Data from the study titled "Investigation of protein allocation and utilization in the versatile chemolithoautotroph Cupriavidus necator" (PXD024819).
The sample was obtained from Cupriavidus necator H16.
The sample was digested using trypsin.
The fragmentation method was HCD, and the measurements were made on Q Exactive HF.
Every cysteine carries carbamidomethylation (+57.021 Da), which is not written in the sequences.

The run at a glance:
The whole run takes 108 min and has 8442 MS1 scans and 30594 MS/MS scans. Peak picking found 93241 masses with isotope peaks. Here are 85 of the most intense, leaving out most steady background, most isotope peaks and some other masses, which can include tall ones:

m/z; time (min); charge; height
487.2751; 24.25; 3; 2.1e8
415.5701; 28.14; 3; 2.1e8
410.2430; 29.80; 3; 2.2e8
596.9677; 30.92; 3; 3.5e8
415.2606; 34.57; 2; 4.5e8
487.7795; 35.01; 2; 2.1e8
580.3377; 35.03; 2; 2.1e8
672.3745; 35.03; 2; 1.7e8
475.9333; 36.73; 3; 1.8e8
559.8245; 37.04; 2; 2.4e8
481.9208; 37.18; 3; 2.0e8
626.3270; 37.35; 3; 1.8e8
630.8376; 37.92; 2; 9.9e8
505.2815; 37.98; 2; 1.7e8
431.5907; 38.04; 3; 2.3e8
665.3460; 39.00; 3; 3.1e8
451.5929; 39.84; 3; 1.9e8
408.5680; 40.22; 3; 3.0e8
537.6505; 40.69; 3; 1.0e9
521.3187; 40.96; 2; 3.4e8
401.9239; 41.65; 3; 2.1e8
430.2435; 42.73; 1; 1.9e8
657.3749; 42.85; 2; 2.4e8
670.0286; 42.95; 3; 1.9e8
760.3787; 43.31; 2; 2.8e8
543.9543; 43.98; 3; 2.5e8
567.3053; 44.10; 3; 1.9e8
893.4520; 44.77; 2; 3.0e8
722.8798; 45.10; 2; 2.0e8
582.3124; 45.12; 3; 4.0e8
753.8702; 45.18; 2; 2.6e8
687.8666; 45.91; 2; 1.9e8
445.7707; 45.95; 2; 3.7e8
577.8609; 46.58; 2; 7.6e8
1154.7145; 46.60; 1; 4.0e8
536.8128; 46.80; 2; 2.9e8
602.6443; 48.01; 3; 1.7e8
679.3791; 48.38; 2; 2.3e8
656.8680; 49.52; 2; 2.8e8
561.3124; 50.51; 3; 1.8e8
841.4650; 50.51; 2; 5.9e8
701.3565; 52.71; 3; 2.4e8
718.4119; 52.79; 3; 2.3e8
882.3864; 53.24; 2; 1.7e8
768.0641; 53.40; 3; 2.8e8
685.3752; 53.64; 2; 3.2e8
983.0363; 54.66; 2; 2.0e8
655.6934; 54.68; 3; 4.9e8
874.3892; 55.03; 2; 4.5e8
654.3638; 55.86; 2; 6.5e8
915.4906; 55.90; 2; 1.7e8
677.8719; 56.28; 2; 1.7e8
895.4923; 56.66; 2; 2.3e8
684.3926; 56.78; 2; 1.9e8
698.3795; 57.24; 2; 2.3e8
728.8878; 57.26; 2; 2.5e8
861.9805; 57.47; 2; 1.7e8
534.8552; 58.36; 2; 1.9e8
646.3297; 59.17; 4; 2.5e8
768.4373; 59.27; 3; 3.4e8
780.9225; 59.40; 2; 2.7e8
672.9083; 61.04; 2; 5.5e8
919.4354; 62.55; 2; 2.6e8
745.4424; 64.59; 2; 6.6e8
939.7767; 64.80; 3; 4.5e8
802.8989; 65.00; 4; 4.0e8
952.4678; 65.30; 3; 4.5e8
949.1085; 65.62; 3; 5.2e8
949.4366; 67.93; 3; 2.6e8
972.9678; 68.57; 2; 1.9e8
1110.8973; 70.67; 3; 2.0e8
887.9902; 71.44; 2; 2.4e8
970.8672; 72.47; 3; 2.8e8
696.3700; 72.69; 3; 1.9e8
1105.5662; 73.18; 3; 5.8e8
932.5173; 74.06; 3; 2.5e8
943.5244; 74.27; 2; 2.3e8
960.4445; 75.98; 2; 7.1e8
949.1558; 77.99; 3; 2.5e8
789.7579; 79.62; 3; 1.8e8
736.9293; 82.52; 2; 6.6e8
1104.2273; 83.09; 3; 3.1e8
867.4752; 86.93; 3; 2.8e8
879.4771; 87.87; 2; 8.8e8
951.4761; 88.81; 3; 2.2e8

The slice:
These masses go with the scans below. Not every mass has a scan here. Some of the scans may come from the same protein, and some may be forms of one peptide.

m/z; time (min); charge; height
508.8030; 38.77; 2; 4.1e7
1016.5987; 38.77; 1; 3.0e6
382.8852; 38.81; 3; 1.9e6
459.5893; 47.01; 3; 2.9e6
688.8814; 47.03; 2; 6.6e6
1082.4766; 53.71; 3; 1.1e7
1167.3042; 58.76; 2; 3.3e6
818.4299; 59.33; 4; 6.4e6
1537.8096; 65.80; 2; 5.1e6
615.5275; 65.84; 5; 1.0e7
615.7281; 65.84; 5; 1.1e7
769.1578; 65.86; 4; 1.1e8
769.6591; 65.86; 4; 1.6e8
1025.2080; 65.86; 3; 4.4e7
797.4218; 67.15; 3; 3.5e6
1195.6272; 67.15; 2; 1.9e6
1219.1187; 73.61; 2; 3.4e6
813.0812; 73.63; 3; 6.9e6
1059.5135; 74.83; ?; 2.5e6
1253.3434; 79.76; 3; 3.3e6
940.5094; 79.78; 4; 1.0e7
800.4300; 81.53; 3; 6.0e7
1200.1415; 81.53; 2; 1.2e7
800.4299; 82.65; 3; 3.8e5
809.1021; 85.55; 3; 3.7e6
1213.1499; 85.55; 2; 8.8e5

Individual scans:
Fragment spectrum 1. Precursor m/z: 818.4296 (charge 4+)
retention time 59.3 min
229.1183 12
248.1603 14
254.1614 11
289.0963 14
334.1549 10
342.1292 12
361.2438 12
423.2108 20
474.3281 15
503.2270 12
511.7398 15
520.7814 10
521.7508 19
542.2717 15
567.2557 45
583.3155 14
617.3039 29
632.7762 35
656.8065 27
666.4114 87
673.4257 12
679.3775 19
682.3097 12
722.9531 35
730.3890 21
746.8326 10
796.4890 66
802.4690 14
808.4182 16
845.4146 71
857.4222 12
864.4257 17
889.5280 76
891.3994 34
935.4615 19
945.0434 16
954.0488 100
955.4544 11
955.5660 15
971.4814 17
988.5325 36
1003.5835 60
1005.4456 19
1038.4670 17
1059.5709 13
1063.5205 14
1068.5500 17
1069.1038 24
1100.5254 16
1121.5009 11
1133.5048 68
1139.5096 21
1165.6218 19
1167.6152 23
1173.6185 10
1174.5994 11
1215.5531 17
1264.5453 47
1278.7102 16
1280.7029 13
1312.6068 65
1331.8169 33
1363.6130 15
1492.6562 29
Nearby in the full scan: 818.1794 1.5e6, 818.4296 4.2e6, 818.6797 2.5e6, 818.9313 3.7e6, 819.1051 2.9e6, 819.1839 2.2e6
Proposed peptide: RPFTDLDCQMVEWFLPTGRPIHVLLTK at M+1 (prob. 0.98)
Source protein: Probable GTP-binding protein EngB (engB, Q0K651)
Marked peaks: 229.1183 internal-DL, 248.1603 y2, 254.1614 b2, 289.0963 internal-CQ, 334.1549 internal-WF, 361.2438 y3, 423.2108 b7++, 474.3281 y4, 503.2270 b8++, 567.2557 b9++, 617.3039 b5, 632.7762 b10++, 666.4114 y12++, 682.3097 b11++, 722.9531 y13++, 730.3890 b6, 746.8326 b12++, 796.4890 y14++, 845.4146 b7, 889.5280 y15++, 945.0434 y16-H2O++, 954.0488 y16++, 1003.5835 y17++, 1005.4456 b8, 1069.1038 y18++, 1133.5048 b9, 1264.5453 b10, 1331.8169 y12, 1363.6130 b11, 1492.6562 b12

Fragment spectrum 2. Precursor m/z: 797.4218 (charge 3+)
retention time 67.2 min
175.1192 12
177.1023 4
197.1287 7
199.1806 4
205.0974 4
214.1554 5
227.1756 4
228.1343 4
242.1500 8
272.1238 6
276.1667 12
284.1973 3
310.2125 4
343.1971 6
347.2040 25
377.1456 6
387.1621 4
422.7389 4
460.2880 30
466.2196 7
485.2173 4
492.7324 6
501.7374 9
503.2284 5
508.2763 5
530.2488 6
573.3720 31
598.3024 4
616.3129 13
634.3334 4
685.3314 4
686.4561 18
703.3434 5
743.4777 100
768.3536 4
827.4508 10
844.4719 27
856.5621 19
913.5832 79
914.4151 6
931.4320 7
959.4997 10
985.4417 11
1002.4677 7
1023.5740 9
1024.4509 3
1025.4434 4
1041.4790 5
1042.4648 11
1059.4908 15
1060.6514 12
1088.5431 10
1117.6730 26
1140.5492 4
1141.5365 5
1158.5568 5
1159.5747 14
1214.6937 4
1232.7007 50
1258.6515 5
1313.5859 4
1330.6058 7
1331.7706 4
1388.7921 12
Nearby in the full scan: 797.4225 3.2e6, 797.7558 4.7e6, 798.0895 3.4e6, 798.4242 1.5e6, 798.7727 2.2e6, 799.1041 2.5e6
Proposed peptide: QLTCISNNAGVDGFGLGLLLATR (prob. 0.99)
Source protein: CoA transferase subunit A (H16_A1331, Q0KC00)
Marked peaks: 175.1192 y1, 177.1023 internal-GF-CO, 199.1806 internal-LL-CO, 205.0974 internal-GF, 214.1554 a2, 227.1756 internal-LL, 228.1343 internal-AGV, 242.1500 b2, 272.1238 internal-GVD, 276.1667 y2, 284.1973 internal-LGL, 343.1971 b3, 347.2040 y3, 377.1456 internal-DGFG, 387.1621 internal-SNNA, 460.2880 y4, 485.2173 b4-H2O, 503.2284 b4, 573.3720 y5, 598.3024 b5-H2O, 616.3129 b5, 685.3314 b6-H2O, 686.4561 y6, 703.3434 b6, 743.4777 y7, 856.5621 y8, 913.5832 y9, 931.4320 b8, 985.4417 b9-NH3, 1002.4677 b9, 1041.4790 b10-H2O, 1042.4648 b10-NH3, 1059.4908 b10, 1060.6514 y10, 1117.6730 y11, 1140.5492 b11-H2O, 1141.5365 b11-NH3, 1158.5568 b11, 1214.6937 y12-H2O, 1232.7007 y12, 1313.5859 b13-NH3, 1330.6058 b13, 1331.7706 y13, 1388.7921 y14

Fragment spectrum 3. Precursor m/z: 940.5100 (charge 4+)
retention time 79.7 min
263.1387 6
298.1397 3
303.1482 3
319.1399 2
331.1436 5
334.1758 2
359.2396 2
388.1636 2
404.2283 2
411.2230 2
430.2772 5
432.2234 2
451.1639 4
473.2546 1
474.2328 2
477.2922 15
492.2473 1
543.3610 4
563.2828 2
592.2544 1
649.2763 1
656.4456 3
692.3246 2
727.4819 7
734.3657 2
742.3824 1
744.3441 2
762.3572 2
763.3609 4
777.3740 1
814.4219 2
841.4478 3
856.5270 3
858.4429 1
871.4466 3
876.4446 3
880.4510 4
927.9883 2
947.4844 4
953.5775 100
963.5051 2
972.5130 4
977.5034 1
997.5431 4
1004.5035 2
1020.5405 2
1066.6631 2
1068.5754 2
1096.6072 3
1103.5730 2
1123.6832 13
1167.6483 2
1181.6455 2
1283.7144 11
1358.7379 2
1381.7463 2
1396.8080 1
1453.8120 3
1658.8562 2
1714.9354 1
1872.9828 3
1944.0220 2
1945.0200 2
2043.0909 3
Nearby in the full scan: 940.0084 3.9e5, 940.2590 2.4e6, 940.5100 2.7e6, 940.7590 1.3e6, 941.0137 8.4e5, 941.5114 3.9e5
Proposed peptide: VYASAAEALAGVVRDGQTIAVGGFGLCGIPEALIAALR at M+2 (prob. 0.99)
Source protein: CoA transferase subunit A (H16_A1331, Q0KC00)
Marked peaks: 263.1387 b2, 298.1397 internal-PEA, 319.1399 internal-GGFG, 331.1436 internal-GLC, 334.1758 b3, 359.2396 y3, 388.1636 internal-GLCG, 411.2230 internal-IPEA, 430.2772 y4, 474.2328 b5-H2O, 477.2922 y9++, 492.2473 b5, 543.3610 y5, 563.2828 b6, 656.4456 y6, 692.3246 b7, 727.4819 y7, 763.3609 b8, 856.5270 y8, 858.4429 b9-H2O, 871.4466 b18-H2O++, 876.4446 b9, 880.4510 b18++, 927.9883 b19-H2O++, 947.4844 b10, 953.5775 y9, 963.5051 b20-H2O++, 972.5130 b20++, 1004.5035 b11, 1066.6631 y10, 1103.5730 b12, 1123.6832 y11, 1283.7144 y12, 1358.7379 b14, 1396.8080 y13, 1453.8120 y14, 1658.8562 b17, 1714.9354 y17, 1872.9828 b19, 1944.0220 b20, 1945.0200 b20 13C, 2043.0909 b21

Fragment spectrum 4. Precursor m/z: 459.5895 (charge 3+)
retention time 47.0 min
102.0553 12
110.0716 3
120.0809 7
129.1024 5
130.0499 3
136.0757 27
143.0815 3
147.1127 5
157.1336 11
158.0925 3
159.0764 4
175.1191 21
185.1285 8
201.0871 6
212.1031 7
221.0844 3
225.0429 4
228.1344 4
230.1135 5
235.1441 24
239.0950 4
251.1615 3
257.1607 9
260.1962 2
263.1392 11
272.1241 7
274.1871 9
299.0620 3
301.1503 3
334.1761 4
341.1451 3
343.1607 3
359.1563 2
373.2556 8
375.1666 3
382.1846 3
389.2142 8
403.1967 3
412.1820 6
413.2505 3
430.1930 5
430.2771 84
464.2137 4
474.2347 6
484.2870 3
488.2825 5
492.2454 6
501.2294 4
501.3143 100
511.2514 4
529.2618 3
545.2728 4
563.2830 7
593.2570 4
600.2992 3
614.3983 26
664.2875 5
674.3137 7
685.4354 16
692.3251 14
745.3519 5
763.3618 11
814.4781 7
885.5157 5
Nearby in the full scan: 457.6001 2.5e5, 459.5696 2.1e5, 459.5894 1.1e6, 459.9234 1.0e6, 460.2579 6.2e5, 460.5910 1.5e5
Proposed peptide: VYASAAEALAGVVR (prob. 0.99)
Source protein: CoA transferase subunit A (H16_A1331, Q0KC00)
Marked peaks: 102.0553 imm(E), 136.0757 imm(Y), 143.0815 internal-AA, 157.1336 internal-AL-CO, 158.0925 y1-NH3, 159.0764 internal-AS, 175.1191 y1, 185.1285 internal-AL, 201.0871 internal-AE, 212.1031 internal-ASA-H2O, 228.1344 internal-AGV, 230.1135 internal-ASA, 235.1441 a2, 251.1615 y5++, 257.1607 y2-NH3, 263.1392 b2, 272.1241 internal-AAE, 274.1871 y2, 301.1503 internal-ASAA, 334.1761 b3, 343.1607 internal-AAEA, 359.1563 internal-SAAE, 373.2556 y3, 403.1967 b4-H2O, 413.2505 y4-NH3, 430.2771 y4, 474.2347 b5-H2O, 484.2870 y5-NH3, 492.2454 b5, 501.3143 y5, 545.2728 b6-H2O, 563.2830 b6, 614.3983 y6, 674.3137 b7-H2O, 685.4354 y7, 692.3251 b7, 745.3519 b8-H2O, 763.3618 b8, 814.4781 y8, 885.5157 y9

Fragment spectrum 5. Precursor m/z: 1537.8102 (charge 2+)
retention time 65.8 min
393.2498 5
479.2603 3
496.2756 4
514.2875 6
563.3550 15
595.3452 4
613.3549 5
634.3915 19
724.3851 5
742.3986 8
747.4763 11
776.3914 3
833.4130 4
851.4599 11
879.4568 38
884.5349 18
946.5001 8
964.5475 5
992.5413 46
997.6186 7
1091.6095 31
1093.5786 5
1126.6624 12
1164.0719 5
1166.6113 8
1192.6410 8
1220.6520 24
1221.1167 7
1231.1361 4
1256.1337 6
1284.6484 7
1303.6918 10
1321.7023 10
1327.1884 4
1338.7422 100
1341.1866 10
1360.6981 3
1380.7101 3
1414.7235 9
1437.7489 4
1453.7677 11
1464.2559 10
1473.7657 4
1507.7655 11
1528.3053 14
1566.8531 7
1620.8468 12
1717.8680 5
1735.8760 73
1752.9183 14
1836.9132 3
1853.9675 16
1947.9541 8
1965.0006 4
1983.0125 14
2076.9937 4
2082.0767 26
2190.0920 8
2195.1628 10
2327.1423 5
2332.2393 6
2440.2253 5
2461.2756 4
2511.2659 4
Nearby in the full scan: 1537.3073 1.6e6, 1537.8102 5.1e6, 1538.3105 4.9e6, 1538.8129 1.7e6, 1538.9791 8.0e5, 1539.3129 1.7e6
Proposed peptide: VTIAEVEHIVETGELDPDEIHLAGIFVK at M+1 (prob. 0.99)
Source protein: CoA transferase subunit A (H16_A1331, Q0KC00)
Marked peaks: 393.2498 y3, 479.2603 internal-VEHI, 496.2756 b5-H2O, 514.2875 b5, 563.3550 y5, 595.3452 b6-H2O, 613.3549 b6, 634.3915 y6, 724.3851 b7-H2O, 742.3986 b7, 747.4763 y7, 851.4599 a8, 879.4568 b8, 884.5349 y8, 964.5475 a9, 992.5413 b9, 997.6186 y9, 1091.6095 b10, 1126.6624 y10, 1164.0719 b21++, 1166.6113 y21++, 1220.6520 b11, 1231.1361 y22++, 1256.1337 b23++, 1284.6484 b24++, 1303.6918 b12-H2O, 1321.7023 b12, 1338.7422 y12, 1341.1866 b25++, 1380.7101 y25++, 1414.7235 b26++, 1453.7677 y13, 1464.2559 b27++, 1507.7655 b14, 1528.3053 precursor-H2O++, 1566.8531 y14, 1620.8468 b15, 1717.8680 b16-H2O, 1735.8760 b16, 1752.9183 y16, 1853.9675 y17, 1947.9541 b18, 1965.0006 y18-H2O, 1983.0125 y18, 2076.9937 b19, 2082.0767 y19, 2190.0920 b20, 2195.1628 y20, 2327.1423 b21, 2332.2393 y21, 2440.2253 b22, 2461.2756 y22, 2511.2659 b23

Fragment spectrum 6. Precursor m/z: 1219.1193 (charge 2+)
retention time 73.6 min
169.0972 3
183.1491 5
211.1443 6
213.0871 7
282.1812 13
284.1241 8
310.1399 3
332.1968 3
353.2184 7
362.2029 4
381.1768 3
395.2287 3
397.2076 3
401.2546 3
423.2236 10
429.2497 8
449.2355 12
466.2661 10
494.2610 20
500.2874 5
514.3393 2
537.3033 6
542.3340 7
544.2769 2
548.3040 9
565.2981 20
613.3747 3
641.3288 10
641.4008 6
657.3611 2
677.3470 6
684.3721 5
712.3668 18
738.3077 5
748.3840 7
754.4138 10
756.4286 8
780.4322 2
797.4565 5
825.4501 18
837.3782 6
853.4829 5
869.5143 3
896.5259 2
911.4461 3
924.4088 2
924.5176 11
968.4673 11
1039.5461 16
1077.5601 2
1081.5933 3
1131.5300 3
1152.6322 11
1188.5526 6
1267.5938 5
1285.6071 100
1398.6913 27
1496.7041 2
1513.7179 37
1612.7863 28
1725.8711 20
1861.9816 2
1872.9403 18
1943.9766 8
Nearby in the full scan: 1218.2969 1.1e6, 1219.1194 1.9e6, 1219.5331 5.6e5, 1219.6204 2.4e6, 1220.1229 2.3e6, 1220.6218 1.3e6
Proposed peptide: APDPLAFLVDLPGYGYAEVSGSAK (prob. 0.99)
Source protein: Probable GTP-binding protein EngB (engB, Q0K651)
Marked peaks: 169.0972 b2, 183.1491 internal-PL-CO, 211.1443 internal-PL, 213.0871 internal-PD, 282.1812 internal-PLA, 284.1241 b3, 310.1399 internal-PDP, 332.1968 internal-LAF, 362.2029 y4, 381.1768 b4, 397.2076 internal-DPLA, 423.2236 internal-PDPL, 429.2497 internal-PLAF, 449.2355 y5, 466.2661 a5, 494.2610 b5, 537.3033 a6, 542.3340 internal-PLAFL, 548.3040 y6, 565.2981 b6, 641.3288 internal-PDPLAF, 641.4008 internal-PLAFLV, 677.3470 y7, 684.3721 a7, 712.3668 b7, 748.3840 y8, 797.4565 a8, 825.4501 b8, 896.5259 a9, 911.4461 y9, 924.5176 b9, 968.4673 y10, 1039.5461 b10, 1077.5601 y21++, 1131.5300 y11, 1152.6322 b11, 1188.5526 y12, 1267.5938 y13-H2O, 1285.6071 y13, 1398.6913 y14, 1496.7041 y15-NH3, 1513.7179 y15, 1612.7863 y16, 1725.8711 y17, 1872.9403 y18, 1943.9766 y19

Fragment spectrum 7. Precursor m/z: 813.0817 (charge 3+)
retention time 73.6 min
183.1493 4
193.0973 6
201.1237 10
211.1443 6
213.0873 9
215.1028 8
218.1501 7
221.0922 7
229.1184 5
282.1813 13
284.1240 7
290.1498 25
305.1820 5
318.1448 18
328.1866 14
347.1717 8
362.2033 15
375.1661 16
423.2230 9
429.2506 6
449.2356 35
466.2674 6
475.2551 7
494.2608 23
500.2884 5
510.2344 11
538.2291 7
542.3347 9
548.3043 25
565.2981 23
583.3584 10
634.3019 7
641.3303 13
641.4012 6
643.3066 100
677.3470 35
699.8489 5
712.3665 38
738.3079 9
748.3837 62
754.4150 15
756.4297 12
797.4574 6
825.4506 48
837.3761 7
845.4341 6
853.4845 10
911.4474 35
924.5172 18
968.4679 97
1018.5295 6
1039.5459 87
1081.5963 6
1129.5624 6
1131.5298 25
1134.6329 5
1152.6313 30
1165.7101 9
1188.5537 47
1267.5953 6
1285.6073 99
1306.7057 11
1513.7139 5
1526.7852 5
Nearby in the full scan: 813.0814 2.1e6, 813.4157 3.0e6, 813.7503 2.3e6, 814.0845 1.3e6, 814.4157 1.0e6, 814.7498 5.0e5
Same neutral mass as scan 6, at another charge and at about the same time. The peaks in common include scan 6's y7, y8, y9, y10, y11, y12, y13 and y15.
Proposed peptide: APDPLAFLVDLPGYGYAEVSGSAK (prob. 0.99)
Source protein: Probable GTP-binding protein EngB (engB, Q0K651)
Marked peaks: 183.1493 internal-PL-CO, 193.0973 internal-GY-CO, 201.1237 y2-NH3, 211.1443 internal-PL, 213.0873 internal-PD, 215.1028 internal-VD, 218.1501 y2, 221.0922 internal-GY, 229.1184 internal-DL, 282.1813 internal-PLA, 284.1240 b3, 305.1820 y3, 318.1448 internal-PGY, 328.1866 internal-LVD, 362.2033 y4, 375.1661 internal-PGYG, 423.2230 internal-PDPL, 429.2506 internal-PLAF, 449.2356 y5, 466.2674 a5, 475.2551 internal-FLVD, 494.2608 b5, 538.2291 internal-PGYGY, 542.3347 internal-PLAFL, 548.3043 y6, 565.2981 b6, 634.3019 y13-H2O++, 641.3303 internal-PDPLAF, 641.4012 internal-PLAFLV, 643.3066 y13++, 677.3470 y7, 699.8489 y14++, 712.3665 b7, 748.3837 y8, 797.4574 a8, 825.4506 b8, 911.4474 y9, 924.5172 b9, 968.4679 y10, 1039.5459 b10, 1131.5298 y11, 1152.6313 b11, 1188.5537 y12, 1267.5953 y13-H2O, 1285.6073 y13, 1306.7057 b13, 1513.7139 y15, 1526.7852 b15

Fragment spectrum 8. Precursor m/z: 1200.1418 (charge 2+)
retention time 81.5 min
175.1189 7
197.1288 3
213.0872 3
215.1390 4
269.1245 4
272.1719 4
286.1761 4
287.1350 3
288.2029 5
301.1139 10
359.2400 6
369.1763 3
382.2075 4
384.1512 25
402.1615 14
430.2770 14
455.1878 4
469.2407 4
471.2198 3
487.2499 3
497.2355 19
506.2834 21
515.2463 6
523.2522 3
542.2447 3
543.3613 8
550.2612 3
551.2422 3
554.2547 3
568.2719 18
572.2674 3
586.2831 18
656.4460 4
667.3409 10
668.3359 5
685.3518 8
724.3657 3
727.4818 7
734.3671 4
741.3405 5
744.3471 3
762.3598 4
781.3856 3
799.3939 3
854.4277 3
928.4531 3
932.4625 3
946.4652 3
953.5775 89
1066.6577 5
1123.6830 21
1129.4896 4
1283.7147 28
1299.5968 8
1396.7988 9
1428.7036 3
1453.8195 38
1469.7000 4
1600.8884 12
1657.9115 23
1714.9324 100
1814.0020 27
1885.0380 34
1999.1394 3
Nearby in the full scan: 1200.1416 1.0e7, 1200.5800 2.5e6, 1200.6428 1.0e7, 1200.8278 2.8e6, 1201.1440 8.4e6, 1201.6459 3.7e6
Proposed peptide: DGQTIAVGGFGLCGIPEALIAALR (prob. 0.99)
Source protein: CoA transferase subunit A (H16_A1331, Q0KC00)
Marked peaks: 175.1189 y1, 197.1288 internal-TI-H2O, 215.1390 internal-TI, 269.1245 internal-GQT-H2O, 286.1761 internal-TIA, 287.1350 internal-GQT, 288.2029 y2, 301.1139 b3, 359.2400 y3, 384.1512 b4-H2O, 402.1615 b4, 430.2770 y4, 487.2499 a5, 497.2355 b5-H2O, 515.2463 b5, 543.3613 y5, 568.2719 b6-H2O, 586.2831 b6, 656.4460 y6, 667.3409 b7-H2O, 685.3518 b7, 724.3657 b8-H2O, 727.4818 y7, 781.3856 b9-H2O, 799.3939 b9, 928.4531 b10-H2O, 946.4652 b10, 953.5775 y9, 1066.6577 y10, 1123.6830 y11, 1283.7147 y12, 1396.7988 y13, 1428.7036 b15-H2O, 1453.8195 y14, 1600.8884 y15, 1657.9115 y16, 1714.9324 y17, 1814.0020 y18, 1885.0380 y19

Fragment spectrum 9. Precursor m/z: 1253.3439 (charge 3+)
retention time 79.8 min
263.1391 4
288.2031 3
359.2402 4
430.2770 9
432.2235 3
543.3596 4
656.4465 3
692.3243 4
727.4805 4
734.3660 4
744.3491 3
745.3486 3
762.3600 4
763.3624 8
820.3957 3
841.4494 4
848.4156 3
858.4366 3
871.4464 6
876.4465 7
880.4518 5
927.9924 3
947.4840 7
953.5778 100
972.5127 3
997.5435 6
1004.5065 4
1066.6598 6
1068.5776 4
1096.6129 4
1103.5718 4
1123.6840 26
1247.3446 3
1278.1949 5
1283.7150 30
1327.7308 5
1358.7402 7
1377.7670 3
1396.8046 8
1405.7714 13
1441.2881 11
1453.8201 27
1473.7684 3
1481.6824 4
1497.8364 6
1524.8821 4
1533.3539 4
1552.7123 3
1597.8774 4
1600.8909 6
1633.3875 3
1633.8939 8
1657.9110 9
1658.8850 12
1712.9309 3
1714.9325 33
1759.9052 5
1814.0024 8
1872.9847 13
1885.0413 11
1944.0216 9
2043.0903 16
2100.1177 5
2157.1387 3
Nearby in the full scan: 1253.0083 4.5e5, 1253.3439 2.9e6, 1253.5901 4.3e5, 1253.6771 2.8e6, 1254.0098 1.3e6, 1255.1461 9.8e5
Proposed peptide: VYASAAEALAGVVRDGQTIAVGGFGLCGIPEALIAALR at M+1 (prob. 0.99)
Source protein: CoA transferase subunit A (H16_A1331, Q0KC00)
Marked peaks: 263.1391 b2, 288.2031 y2, 359.2402 y3, 430.2770 y4, 543.3596 y5, 656.4465 y6, 692.3243 b7, 727.4805 y7, 745.3486 b8-H2O, 763.3624 b8, 858.4366 b9-H2O, 871.4464 b18-H2O++, 876.4465 b9, 880.4518 b18++, 927.9924 b19-H2O++, 947.4840 b10, 953.5778 y9, 972.5127 b20++, 1004.5065 b11, 1066.6598 y10, 1103.5718 b12, 1123.6840 y11, 1247.3446 precursor-NH3+++, 1278.1949 y25++, 1283.7150 y12, 1327.7308 y26++, 1358.7402 b14, 1396.8046 y13, 1405.7714 y28++, 1441.2881 y29++, 1453.8201 y14, 1473.7684 b15, 1497.8364 y30++, 1533.3539 y31++, 1597.8774 y32++, 1600.8909 y15, 1633.3875 y33++, 1633.8939 y33++ 13C, 1657.9110 y16, 1714.9325 y17, 1759.9052 b18, 1814.0024 y18, 1872.9847 b19, 1885.0413 y19, 1944.0216 b20, 2043.0903 b21, 2100.1177 b22, 2157.1387 b23

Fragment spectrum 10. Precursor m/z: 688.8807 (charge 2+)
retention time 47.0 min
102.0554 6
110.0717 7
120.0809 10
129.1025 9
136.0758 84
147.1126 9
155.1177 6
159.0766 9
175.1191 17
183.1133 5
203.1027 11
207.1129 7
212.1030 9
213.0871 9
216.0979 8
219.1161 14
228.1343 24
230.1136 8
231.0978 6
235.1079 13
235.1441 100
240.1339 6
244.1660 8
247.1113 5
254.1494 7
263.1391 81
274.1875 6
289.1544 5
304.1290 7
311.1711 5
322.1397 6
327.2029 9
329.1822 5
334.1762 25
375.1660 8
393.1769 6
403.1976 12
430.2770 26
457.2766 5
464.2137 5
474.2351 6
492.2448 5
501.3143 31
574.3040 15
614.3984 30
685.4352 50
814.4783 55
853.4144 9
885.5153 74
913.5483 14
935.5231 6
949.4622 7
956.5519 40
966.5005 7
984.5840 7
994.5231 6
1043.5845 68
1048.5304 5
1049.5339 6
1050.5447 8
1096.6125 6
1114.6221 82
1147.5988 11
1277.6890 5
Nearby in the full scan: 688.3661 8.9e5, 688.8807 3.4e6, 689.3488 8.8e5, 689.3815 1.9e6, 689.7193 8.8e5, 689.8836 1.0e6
The same neutral mass as scan 4, at another charge and at about the same time. The peaks in common include scan 4's y1, y2, y4, y5, y6, y7, y8 and y9.
Proposed peptide: VYASAAEALAGVVR (prob. 0.99)
Source protein: CoA transferase subunit A (H16_A1331, Q0KC00)
Marked peaks: 102.0554 imm(E), 136.0758 imm(Y), 159.0766 internal-AS, 175.1191 y1, 207.1129 internal-YA-CO, 212.1030 internal-ASA-H2O, 230.1136 internal-ASA, 235.1079 internal-YA, 235.1441 a2, 263.1391 b2, 274.1875 y2, 304.1290 internal-YAS-H2O, 322.1397 internal-YAS, 334.1762 b3, 393.1769 internal-YASA, 403.1976 b4-H2O, 430.2770 y4, 474.2351 b5-H2O, 492.2448 b5, 501.3143 y5, 614.3984 y6, 685.4352 y7, 814.4783 y8, 885.5153 y9, 956.5519 y10, 1043.5845 y11, 1096.6125 y12-H2O, 1114.6221 y12, 1277.6890 y13
Likely also present: INVVDGFTVDAPK [z=2] - 147.1126 y1, 228.1343 b2, 244.1660 y2, 327.2029 b3, 949.4622 y9, 1048.5304 y10, 1147.5988 y11

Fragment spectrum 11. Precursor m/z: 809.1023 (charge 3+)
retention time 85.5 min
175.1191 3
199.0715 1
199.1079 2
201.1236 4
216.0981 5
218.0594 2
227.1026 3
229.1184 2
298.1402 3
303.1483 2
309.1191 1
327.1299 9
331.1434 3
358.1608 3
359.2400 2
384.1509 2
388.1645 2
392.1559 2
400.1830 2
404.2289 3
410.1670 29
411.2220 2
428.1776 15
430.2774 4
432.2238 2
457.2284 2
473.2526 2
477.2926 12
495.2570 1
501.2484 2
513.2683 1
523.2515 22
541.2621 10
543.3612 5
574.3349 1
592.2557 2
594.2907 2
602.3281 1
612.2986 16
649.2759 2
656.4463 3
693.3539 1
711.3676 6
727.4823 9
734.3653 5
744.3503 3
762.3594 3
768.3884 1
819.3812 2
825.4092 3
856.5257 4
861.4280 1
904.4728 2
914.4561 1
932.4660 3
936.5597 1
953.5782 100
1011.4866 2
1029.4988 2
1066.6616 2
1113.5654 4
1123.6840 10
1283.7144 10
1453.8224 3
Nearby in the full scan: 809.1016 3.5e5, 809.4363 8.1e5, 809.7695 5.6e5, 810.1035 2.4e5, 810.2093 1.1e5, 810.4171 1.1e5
Relative to scan 8, the neutral mass is about 26.02 Da heavier. The peaks in common include scan 8's y5, y6, y7, y9, y10, y11, y12 and y14. Moved by the same mass: scan 8's b3 to 327.1299, b4 to 428.1776, b5 to 541.2621, b6 to 612.2986, b7 to 711.3676.
Proposed peptide: (+26.02)-DGQTIAVGGFGLCGIPEALIAALR (prob. 0.90)
Source protein: CoA transferase subunit A (H16_A1331, Q0KC00)
Marked peaks: 175.1191 y1, 199.0715 b2, 199.1079 internal-PE-CO, 218.0594 internal-CG, 227.1026 internal-PE, 298.1402 internal-PEA, 309.1191 b3-H2O, 327.1299 b3, 331.1434 internal-GLC, 359.2400 y3, 388.1645 internal-GLCG, 400.1830 a4, 410.1670 b4-H2O, 411.2220 internal-IPEA, 428.1776 b4, 430.2774 y4, 477.2926 y9++, 513.2683 a5, 523.2515 b5-H2O, 541.2621 b5, 543.3612 y5, 594.2907 b6-H2O, 612.2986 b6, 656.4463 y6, 693.3539 b7-H2O, 711.3676 b7, 727.4823 y7, 768.3884 b8, 825.4092 b9, 856.5257 y8, 936.5597 y9-NH3, 953.5782 y9, 1011.4866 b11-H2O, 1029.4988 b11, 1066.6616 y10, 1123.6840 y11, 1283.7144 y12, 1453.8224 y14

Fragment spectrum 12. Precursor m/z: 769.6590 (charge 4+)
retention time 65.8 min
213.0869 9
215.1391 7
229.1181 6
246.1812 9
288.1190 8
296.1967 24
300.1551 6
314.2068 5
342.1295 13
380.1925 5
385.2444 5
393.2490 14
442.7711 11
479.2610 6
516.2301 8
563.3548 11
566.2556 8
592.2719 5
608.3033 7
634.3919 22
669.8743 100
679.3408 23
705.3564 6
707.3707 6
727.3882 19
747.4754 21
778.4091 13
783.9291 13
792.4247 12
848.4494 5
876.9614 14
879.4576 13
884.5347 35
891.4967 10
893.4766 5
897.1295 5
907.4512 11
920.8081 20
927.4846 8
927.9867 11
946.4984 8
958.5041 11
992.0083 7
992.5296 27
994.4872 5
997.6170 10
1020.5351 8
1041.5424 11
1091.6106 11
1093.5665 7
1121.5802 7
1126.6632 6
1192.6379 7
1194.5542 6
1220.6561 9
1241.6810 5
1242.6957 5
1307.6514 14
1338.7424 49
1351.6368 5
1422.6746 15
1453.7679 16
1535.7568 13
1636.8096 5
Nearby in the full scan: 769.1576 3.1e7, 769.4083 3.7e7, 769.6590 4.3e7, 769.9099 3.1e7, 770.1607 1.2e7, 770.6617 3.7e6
Proposed peptide: VTIAEVEHIVETGELDPDEIHLAGIFVK at M+2 (prob. 0.99)
Source protein: CoA transferase subunit A (H16_A1331, Q0KC00)
Marked peaks: 213.0869 internal-DP, 215.1391 internal-TI, 229.1181 internal-EV, 246.1812 y2, 288.1190 internal-ETG, 296.1967 b3-H2O, 300.1551 internal-AEV, 314.2068 b3, 342.1295 internal-PDE, 380.1925 internal-EHI, 385.2444 b4, 393.2490 y3, 442.7711 y8++, 479.2610 internal-VEHI, 563.3548 y5, 592.2719 internal-PDEIH, 634.3919 y6, 669.8743 y12++, 705.3564 internal-PDEIHL, 727.3882 y13++, 747.4754 y7, 783.9291 y14++, 848.4494 y15++, 876.9614 y16++, 879.4576 b8, 884.5347 y8, 897.1295 y24+++, 920.8081 y25+++, 927.4846 y17++, 927.9867 y17++ 13C, 958.5041 y26+++, 992.0083 y18++, 997.6170 y9, 1041.5424 y19++, 1091.6106 b10, 1126.6632 y10, 1220.6561 b11, 1241.6810 y11, 1338.7424 y12, 1453.7679 y13

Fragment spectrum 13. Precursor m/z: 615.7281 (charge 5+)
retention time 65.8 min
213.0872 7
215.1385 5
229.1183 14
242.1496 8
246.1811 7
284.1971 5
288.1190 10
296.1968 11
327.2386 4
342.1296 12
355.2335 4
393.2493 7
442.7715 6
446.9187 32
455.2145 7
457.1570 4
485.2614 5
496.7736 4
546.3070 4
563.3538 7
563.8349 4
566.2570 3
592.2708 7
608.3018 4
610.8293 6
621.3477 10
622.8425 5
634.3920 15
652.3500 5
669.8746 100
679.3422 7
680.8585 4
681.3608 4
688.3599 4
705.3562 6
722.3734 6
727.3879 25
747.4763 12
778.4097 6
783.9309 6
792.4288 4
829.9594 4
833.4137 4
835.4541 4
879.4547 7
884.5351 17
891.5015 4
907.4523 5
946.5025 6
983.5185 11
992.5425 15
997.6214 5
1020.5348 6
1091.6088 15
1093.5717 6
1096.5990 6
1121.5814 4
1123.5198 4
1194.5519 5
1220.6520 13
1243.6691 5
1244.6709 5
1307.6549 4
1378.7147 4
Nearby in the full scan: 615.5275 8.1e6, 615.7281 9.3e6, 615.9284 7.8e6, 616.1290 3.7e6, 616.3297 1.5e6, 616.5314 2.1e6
Proposed peptide: VTIAEVEHIVETGELDPDEIHLAGIFVK at M+1 (prob. 0.99)
Source protein: CoA transferase subunit A (H16_A1331, Q0KC00)
Marked peaks: 213.0872 internal-DP, 215.1385 internal-TI, 229.1183 internal-EV, 242.1496 internal-LAG, 246.1811 y2, 288.1190 internal-ETG, 296.1968 b3-H2O, 342.1296 internal-PDE, 355.2335 internal-LAGI, 393.2493 y3, 442.7715 y8++, 446.9187 y12+++, 455.2145 internal-ELDP, 457.1570 internal-DPDE, 485.2614 y13+++, 496.7736 b9++, 546.3070 b10++, 563.3538 y5, 563.8349 y10++, 592.2708 internal-PDEIH, 610.8293 b11++, 621.3477 y11++, 634.3920 y6, 652.3500 b12-H2O++, 669.8746 y12++, 680.8585 b13-H2O++, 681.3608 b13-H2O++ 13C, 705.3562 internal-PDEIHL, 727.3879 y13++, 747.4763 y7, 783.9309 y14++, 879.4547 b8, 884.5351 y8, 992.5425 b9, 997.6214 y9, 1091.6088 b10, 1220.6520 b11, 1378.7147 b13

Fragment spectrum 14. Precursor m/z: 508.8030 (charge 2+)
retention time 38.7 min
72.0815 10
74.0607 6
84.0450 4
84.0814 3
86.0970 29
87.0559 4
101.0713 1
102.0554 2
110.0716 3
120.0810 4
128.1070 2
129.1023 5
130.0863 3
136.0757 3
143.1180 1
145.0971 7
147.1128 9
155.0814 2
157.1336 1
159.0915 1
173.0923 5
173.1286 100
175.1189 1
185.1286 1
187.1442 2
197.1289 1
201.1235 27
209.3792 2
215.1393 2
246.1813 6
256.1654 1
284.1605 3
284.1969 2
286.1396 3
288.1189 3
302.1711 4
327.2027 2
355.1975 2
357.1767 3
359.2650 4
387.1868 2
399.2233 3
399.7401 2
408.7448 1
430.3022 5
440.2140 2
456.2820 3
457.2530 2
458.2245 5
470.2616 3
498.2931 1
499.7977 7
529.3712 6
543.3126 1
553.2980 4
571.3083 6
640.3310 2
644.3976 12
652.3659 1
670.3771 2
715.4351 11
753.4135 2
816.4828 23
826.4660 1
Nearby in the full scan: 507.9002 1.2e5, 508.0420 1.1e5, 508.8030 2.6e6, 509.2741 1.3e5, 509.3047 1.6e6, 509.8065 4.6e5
Proposed peptide: SLTADVALVK (prob. 0.99)
Source protein: CoA transferase subunit A (H16_A1331, Q0KC00)
Marked peaks: 72.0815 imm(V), 74.0607 imm(T), 84.0814 imm(K-NH3), 86.0970 imm(L/I), 129.1023 y1-H2O, 130.0863 y1-NH3, 145.0971 internal-TA-CO, 147.1128 y1, 155.0814 internal-TA-H2O, 157.1336 internal-AL-CO, 173.0923 internal-TA, 173.1286 a2, 185.1286 internal-AL, 187.1442 internal-LT-CO, 197.1289 internal-LT-H2O, 201.1235 b2, 215.1393 internal-LT, 246.1813 y2, 284.1605 b3-H2O, 284.1969 internal-VAL, 286.1396 internal-ADV, 288.1189 internal-TAD, 302.1711 b3, 355.1975 b4-H2O, 357.1767 internal-ADVA, 359.2650 y3, 387.1868 internal-TADV, 399.2233 internal-DVAL, 399.7401 y8-H2O++, 408.7448 y8++, 430.3022 y4, 456.2820 y9-H2O++, 499.7977 precursor-H2O++, 529.3712 y5, 640.3310 b7-H2O, 644.3976 y6, 715.4351 y7, 753.4135 b8-H2O, 816.4828 y8

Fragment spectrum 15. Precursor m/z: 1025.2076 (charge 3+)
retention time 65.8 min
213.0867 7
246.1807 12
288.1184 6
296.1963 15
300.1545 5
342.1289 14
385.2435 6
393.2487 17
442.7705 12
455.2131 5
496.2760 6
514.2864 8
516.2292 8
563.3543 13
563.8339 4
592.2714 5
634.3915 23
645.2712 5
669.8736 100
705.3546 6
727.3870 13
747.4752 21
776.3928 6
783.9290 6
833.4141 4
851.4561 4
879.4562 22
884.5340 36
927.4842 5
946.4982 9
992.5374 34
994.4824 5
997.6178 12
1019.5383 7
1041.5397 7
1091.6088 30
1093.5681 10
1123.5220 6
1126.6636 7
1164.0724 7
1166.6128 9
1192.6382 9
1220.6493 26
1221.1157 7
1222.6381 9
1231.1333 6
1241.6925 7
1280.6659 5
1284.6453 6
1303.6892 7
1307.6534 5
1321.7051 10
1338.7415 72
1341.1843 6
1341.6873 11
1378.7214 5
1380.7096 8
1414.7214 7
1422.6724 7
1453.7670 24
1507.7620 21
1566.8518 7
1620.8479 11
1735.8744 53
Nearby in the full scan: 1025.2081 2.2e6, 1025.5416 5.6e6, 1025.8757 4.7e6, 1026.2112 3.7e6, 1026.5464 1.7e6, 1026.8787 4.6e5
Proposed peptide: VTIAEVEHIVETGELDPDEIHLAGIFVK (prob. 0.99)
Source protein: CoA transferase subunit A (H16_A1331, Q0KC00)
Marked peaks: 213.0867 internal-DP, 246.1807 y2, 288.1184 internal-ETG, 296.1963 b3-H2O, 300.1545 internal-AEV, 342.1289 internal-PDE, 385.2435 b4, 393.2487 y3, 442.7705 y8++, 455.2131 internal-ELDP, 496.2760 b5-H2O, 514.2864 b5, 563.3543 y5, 563.8339 y10++, 592.2714 internal-PDEIH, 634.3915 y6, 669.8736 y12++, 705.3546 internal-PDEIHL, 727.3870 y13++, 747.4752 y7, 783.9290 y14++, 851.4561 a8, 879.4562 b8, 884.5340 y8, 927.4842 y17++, 992.5374 b9, 997.6178 y9, 1019.5383 precursor-NH3+++, 1041.5397 y19++, 1091.6088 b10, 1126.6636 y10, 1164.0724 b21++, 1166.6128 y21++, 1220.6493 b11, 1231.1333 y22++, 1241.6925 y11, 1280.6659 y23++, 1284.6453 b24++, 1303.6892 b12-H2O, 1321.7051 b12, 1338.7415 y12, 1341.1843 b25++, 1341.6873 b25++ 13C, 1378.7214 b13, 1380.7096 y25++, 1414.7214 b26++, 1453.7670 y13, 1507.7620 b14, 1566.8518 y14, 1620.8479 b15, 1735.8744 b16

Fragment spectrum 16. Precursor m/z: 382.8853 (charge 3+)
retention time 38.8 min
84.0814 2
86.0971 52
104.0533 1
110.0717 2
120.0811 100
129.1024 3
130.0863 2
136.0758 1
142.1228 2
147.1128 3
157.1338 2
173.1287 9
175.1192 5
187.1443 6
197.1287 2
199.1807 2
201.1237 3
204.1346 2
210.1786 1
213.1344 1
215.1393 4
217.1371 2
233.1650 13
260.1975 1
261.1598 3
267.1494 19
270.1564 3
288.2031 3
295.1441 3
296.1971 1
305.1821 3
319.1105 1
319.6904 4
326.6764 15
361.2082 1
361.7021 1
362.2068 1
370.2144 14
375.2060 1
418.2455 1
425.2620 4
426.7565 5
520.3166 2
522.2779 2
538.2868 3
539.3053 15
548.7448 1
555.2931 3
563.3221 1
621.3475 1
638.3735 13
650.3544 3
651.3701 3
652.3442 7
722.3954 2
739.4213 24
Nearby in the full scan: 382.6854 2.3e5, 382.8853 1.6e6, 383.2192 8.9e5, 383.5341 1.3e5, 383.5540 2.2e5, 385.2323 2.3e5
Proposed peptide: FFITVNHLR (prob. 0.99)
Source protein: Probable GTP-binding protein EngB (engB, Q0K651)
Marked peaks: 86.0971 imm(L/I), 110.0717 imm(H), 120.0811 imm(F), 173.1287 internal-TV-CO, 175.1192 y1, 187.1443 internal-IT-CO, 197.1287 internal-IT-H2O, 201.1237 internal-TV, 213.1344 y3++, 215.1393 internal-IT, 233.1650 internal-FI-CO, 261.1598 internal-FI, 267.1494 a2, 270.1564 y4++, 288.2031 y2, 295.1441 b2, 319.6904 y5++, 361.2082 y6-H2O++, 361.7021 y6-NH3++, 362.2068 internal-FIT, 370.2144 y6++, 418.2455 y7-NH3++, 425.2620 y3, 426.7565 y7++, 522.2779 y4-NH3, 539.3053 y4, 621.3475 y5-NH3, 638.3735 y5, 739.4213 y6

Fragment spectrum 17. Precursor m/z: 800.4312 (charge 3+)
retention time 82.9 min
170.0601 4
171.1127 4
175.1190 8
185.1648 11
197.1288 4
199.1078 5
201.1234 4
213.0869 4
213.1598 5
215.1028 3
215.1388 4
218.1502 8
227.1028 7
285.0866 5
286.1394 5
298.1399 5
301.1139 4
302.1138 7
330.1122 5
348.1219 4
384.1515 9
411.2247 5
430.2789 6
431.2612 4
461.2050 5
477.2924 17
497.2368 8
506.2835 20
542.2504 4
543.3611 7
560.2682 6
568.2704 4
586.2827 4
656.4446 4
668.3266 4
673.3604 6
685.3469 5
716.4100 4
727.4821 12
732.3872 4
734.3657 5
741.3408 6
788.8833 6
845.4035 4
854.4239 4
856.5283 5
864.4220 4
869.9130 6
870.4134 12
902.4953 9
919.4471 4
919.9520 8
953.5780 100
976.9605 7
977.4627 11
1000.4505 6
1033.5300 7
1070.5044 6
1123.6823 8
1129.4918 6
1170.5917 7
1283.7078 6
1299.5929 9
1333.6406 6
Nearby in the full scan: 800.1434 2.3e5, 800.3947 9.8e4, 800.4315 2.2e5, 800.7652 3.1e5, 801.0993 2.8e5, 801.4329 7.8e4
The same neutral mass as scan 8, in a different charge state. The peaks in common include that scan's y1, y4, y5, y6, y7, y9, y11 and y12.
Proposed peptide: DGQTIAVGGFGLCGIPEALIAALR (prob. 0.99)
Source protein: CoA transferase subunit A (H16_A1331, Q0KC00)
Marked peaks: 171.1127 internal-AV, 175.1190 y1, 197.1288 internal-TI-H2O, 199.1078 internal-PE-CO, 215.1388 internal-TI, 227.1028 internal-PE, 298.1399 internal-PEA, 301.1139 b3, 384.1515 b4-H2O, 411.2247 internal-IPEA, 430.2789 y4, 477.2924 y9++, 497.2368 b5-H2O, 543.3611 y5, 568.2704 b6-H2O, 586.2827 b6, 656.4446 y6, 668.3266 b7-NH3, 685.3469 b7, 727.4821 y7, 856.5283 y8, 953.5780 y9, 1123.6823 y11, 1283.7078 y12

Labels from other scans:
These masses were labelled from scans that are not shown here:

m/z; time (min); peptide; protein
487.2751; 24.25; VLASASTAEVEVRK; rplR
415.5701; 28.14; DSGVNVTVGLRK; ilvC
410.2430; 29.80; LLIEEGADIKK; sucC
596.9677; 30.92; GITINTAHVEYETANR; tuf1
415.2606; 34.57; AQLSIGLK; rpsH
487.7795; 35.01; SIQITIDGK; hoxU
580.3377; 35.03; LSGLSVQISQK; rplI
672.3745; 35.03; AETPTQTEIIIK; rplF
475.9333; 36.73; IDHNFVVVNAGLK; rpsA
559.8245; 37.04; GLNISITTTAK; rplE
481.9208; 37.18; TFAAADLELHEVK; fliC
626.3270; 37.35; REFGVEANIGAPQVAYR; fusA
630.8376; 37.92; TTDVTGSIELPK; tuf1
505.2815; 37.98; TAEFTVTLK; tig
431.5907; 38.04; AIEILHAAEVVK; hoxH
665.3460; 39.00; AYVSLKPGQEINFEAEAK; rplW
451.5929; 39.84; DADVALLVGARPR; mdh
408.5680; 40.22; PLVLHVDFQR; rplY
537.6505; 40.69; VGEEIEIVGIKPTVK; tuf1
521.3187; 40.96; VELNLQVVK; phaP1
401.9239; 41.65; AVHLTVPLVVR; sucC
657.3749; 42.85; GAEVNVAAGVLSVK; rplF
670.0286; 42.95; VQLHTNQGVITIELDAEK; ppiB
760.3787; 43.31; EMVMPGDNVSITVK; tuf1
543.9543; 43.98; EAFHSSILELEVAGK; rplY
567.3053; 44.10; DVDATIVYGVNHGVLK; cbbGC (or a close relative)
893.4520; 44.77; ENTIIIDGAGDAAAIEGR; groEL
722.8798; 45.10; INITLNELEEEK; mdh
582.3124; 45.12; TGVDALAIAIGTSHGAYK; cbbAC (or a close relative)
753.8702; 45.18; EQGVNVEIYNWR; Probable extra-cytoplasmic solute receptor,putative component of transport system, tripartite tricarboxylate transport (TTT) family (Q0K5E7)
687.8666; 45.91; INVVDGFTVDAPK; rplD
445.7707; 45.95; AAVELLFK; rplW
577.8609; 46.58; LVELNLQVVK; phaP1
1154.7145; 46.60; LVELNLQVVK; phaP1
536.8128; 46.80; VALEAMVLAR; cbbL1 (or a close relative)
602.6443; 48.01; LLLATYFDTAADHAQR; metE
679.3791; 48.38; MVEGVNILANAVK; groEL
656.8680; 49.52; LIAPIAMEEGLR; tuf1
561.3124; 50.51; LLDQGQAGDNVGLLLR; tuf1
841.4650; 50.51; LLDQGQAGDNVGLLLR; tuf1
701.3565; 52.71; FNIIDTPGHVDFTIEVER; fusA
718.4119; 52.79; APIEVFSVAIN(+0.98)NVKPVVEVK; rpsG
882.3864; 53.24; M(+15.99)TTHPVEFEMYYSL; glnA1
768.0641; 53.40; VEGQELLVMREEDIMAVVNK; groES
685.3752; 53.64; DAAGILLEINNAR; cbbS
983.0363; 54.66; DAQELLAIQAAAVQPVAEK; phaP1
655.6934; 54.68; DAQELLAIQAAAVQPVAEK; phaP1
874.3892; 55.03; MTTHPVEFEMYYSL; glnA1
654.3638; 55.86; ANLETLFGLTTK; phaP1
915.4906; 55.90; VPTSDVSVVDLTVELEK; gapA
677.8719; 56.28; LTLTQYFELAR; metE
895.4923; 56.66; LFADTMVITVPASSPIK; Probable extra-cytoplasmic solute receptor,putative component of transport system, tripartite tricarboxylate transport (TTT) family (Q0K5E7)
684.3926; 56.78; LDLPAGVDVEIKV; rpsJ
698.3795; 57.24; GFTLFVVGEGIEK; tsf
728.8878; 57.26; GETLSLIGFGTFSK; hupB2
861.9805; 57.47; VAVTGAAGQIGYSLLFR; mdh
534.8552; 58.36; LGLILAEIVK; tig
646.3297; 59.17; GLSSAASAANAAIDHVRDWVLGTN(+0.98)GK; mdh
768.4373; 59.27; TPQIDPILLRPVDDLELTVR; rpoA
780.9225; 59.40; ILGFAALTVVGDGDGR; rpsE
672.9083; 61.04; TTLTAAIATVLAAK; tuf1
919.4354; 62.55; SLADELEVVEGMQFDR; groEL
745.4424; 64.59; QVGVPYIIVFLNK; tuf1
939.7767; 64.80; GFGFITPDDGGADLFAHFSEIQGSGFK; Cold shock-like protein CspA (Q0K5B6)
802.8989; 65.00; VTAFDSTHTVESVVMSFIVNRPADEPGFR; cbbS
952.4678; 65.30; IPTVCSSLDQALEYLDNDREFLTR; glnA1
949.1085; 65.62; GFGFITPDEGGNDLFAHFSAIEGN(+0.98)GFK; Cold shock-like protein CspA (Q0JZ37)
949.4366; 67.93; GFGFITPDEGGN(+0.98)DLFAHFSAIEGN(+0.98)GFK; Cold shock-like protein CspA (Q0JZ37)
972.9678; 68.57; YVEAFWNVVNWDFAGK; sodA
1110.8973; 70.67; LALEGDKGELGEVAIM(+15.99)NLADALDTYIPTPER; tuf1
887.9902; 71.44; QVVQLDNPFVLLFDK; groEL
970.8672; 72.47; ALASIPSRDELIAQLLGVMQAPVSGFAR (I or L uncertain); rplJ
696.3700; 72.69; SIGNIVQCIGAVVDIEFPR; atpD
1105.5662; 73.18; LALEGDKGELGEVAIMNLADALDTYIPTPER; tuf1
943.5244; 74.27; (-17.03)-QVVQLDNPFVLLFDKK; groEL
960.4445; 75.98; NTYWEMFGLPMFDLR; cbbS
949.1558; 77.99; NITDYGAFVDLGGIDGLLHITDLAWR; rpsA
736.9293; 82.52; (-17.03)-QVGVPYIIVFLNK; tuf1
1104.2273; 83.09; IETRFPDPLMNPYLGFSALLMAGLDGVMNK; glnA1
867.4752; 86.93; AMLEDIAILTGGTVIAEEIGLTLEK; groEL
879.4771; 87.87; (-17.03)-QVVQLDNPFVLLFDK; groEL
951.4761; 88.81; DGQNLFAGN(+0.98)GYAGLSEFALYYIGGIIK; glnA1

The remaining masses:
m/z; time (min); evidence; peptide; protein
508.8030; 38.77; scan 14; SLTADVALVK; CoA transferase subunit A (Q0KC00)
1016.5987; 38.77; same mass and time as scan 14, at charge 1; SLTADVALVK; CoA transferase subunit A (Q0KC00)
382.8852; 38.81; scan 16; FFITVNHLR; engB
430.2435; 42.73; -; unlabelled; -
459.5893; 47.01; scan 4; VYASAAEALAGVVR; CoA transferase subunit A (Q0KC00)
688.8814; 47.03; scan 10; VYASAAEALAGVVR; CoA transferase subunit A (Q0KC00)
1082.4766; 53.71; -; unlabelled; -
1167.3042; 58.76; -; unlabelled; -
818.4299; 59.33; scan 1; RPFTDLDCQMVEWFLPTGRPIHVLLTK at M+1; engB
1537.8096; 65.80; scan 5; VTIAEVEHIVETGELDPDEIHLAGIFVK at M+1; CoA transferase subunit A (Q0KC00)
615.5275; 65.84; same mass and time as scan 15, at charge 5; VTIAEVEHIVETGELDPDEIHLAGIFVK; CoA transferase subunit A (Q0KC00)
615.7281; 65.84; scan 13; VTIAEVEHIVETGELDPDEIHLAGIFVK at M+1; CoA transferase subunit A (Q0KC00)
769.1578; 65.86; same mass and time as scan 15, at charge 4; VTIAEVEHIVETGELDPDEIHLAGIFVK; CoA transferase subunit A (Q0KC00)
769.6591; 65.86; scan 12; VTIAEVEHIVETGELDPDEIHLAGIFVK at M+2; CoA transferase subunit A (Q0KC00)
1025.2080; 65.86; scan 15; VTIAEVEHIVETGELDPDEIHLAGIFVK; CoA transferase subunit A (Q0KC00)
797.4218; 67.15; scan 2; QLTCISNNAGVDGFGLGLLLATR; CoA transferase subunit A (Q0KC00)
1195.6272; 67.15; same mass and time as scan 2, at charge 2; QLTCISNNAGVDGFGLGLLLATR; CoA transferase subunit A (Q0KC00)
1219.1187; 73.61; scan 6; APDPLAFLVDLPGYGYAEVSGSAK; engB
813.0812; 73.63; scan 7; APDPLAFLVDLPGYGYAEVSGSAK; engB
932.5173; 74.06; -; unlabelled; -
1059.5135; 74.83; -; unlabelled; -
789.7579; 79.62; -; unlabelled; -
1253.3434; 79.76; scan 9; VYASAAEALAGVVRDGQTIAVGGFGLCGIPEALIAALR at M+1; CoA transferase subunit A (Q0KC00)
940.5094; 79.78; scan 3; VYASAAEALAGVVRDGQTIAVGGFGLCGIPEALIAALR at M+2; CoA transferase subunit A (Q0KC00)
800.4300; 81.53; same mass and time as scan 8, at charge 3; DGQTIAVGGFGLCGIPEALIAALR; CoA transferase subunit A (Q0KC00)
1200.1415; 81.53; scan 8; DGQTIAVGGFGLCGIPEALIAALR; CoA transferase subunit A (Q0KC00)
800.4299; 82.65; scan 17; DGQTIAVGGFGLCGIPEALIAALR; CoA transferase subunit A (Q0KC00)
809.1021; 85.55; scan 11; (+26.02)-DGQTIAVGGFGLCGIPEALIAALR; CoA transferase subunit A (Q0KC00)
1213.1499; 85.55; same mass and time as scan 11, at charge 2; (+26.02)-DGQTIAVGGFGLCGIPEALIAALR; CoA transferase subunit A (Q0KC00)

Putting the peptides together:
- Scans 1, 6, 7 and 16: 3 peptides of Probable GTP-binding protein EngB (engB, Q0K651). These scans cover residues 9-17, 73-96 and 124-150 of its 233 residues.
- Scans 2, 3, 4, 5, 8, 9, 10, 11, 12, 13, 14, 15 and 17: 6 peptides of CoA transferase subunit A (H16_A1331, Q0KC00). These scans cover residues 4-41, 47-69, 147-156 and 185-212 of its 233 residues.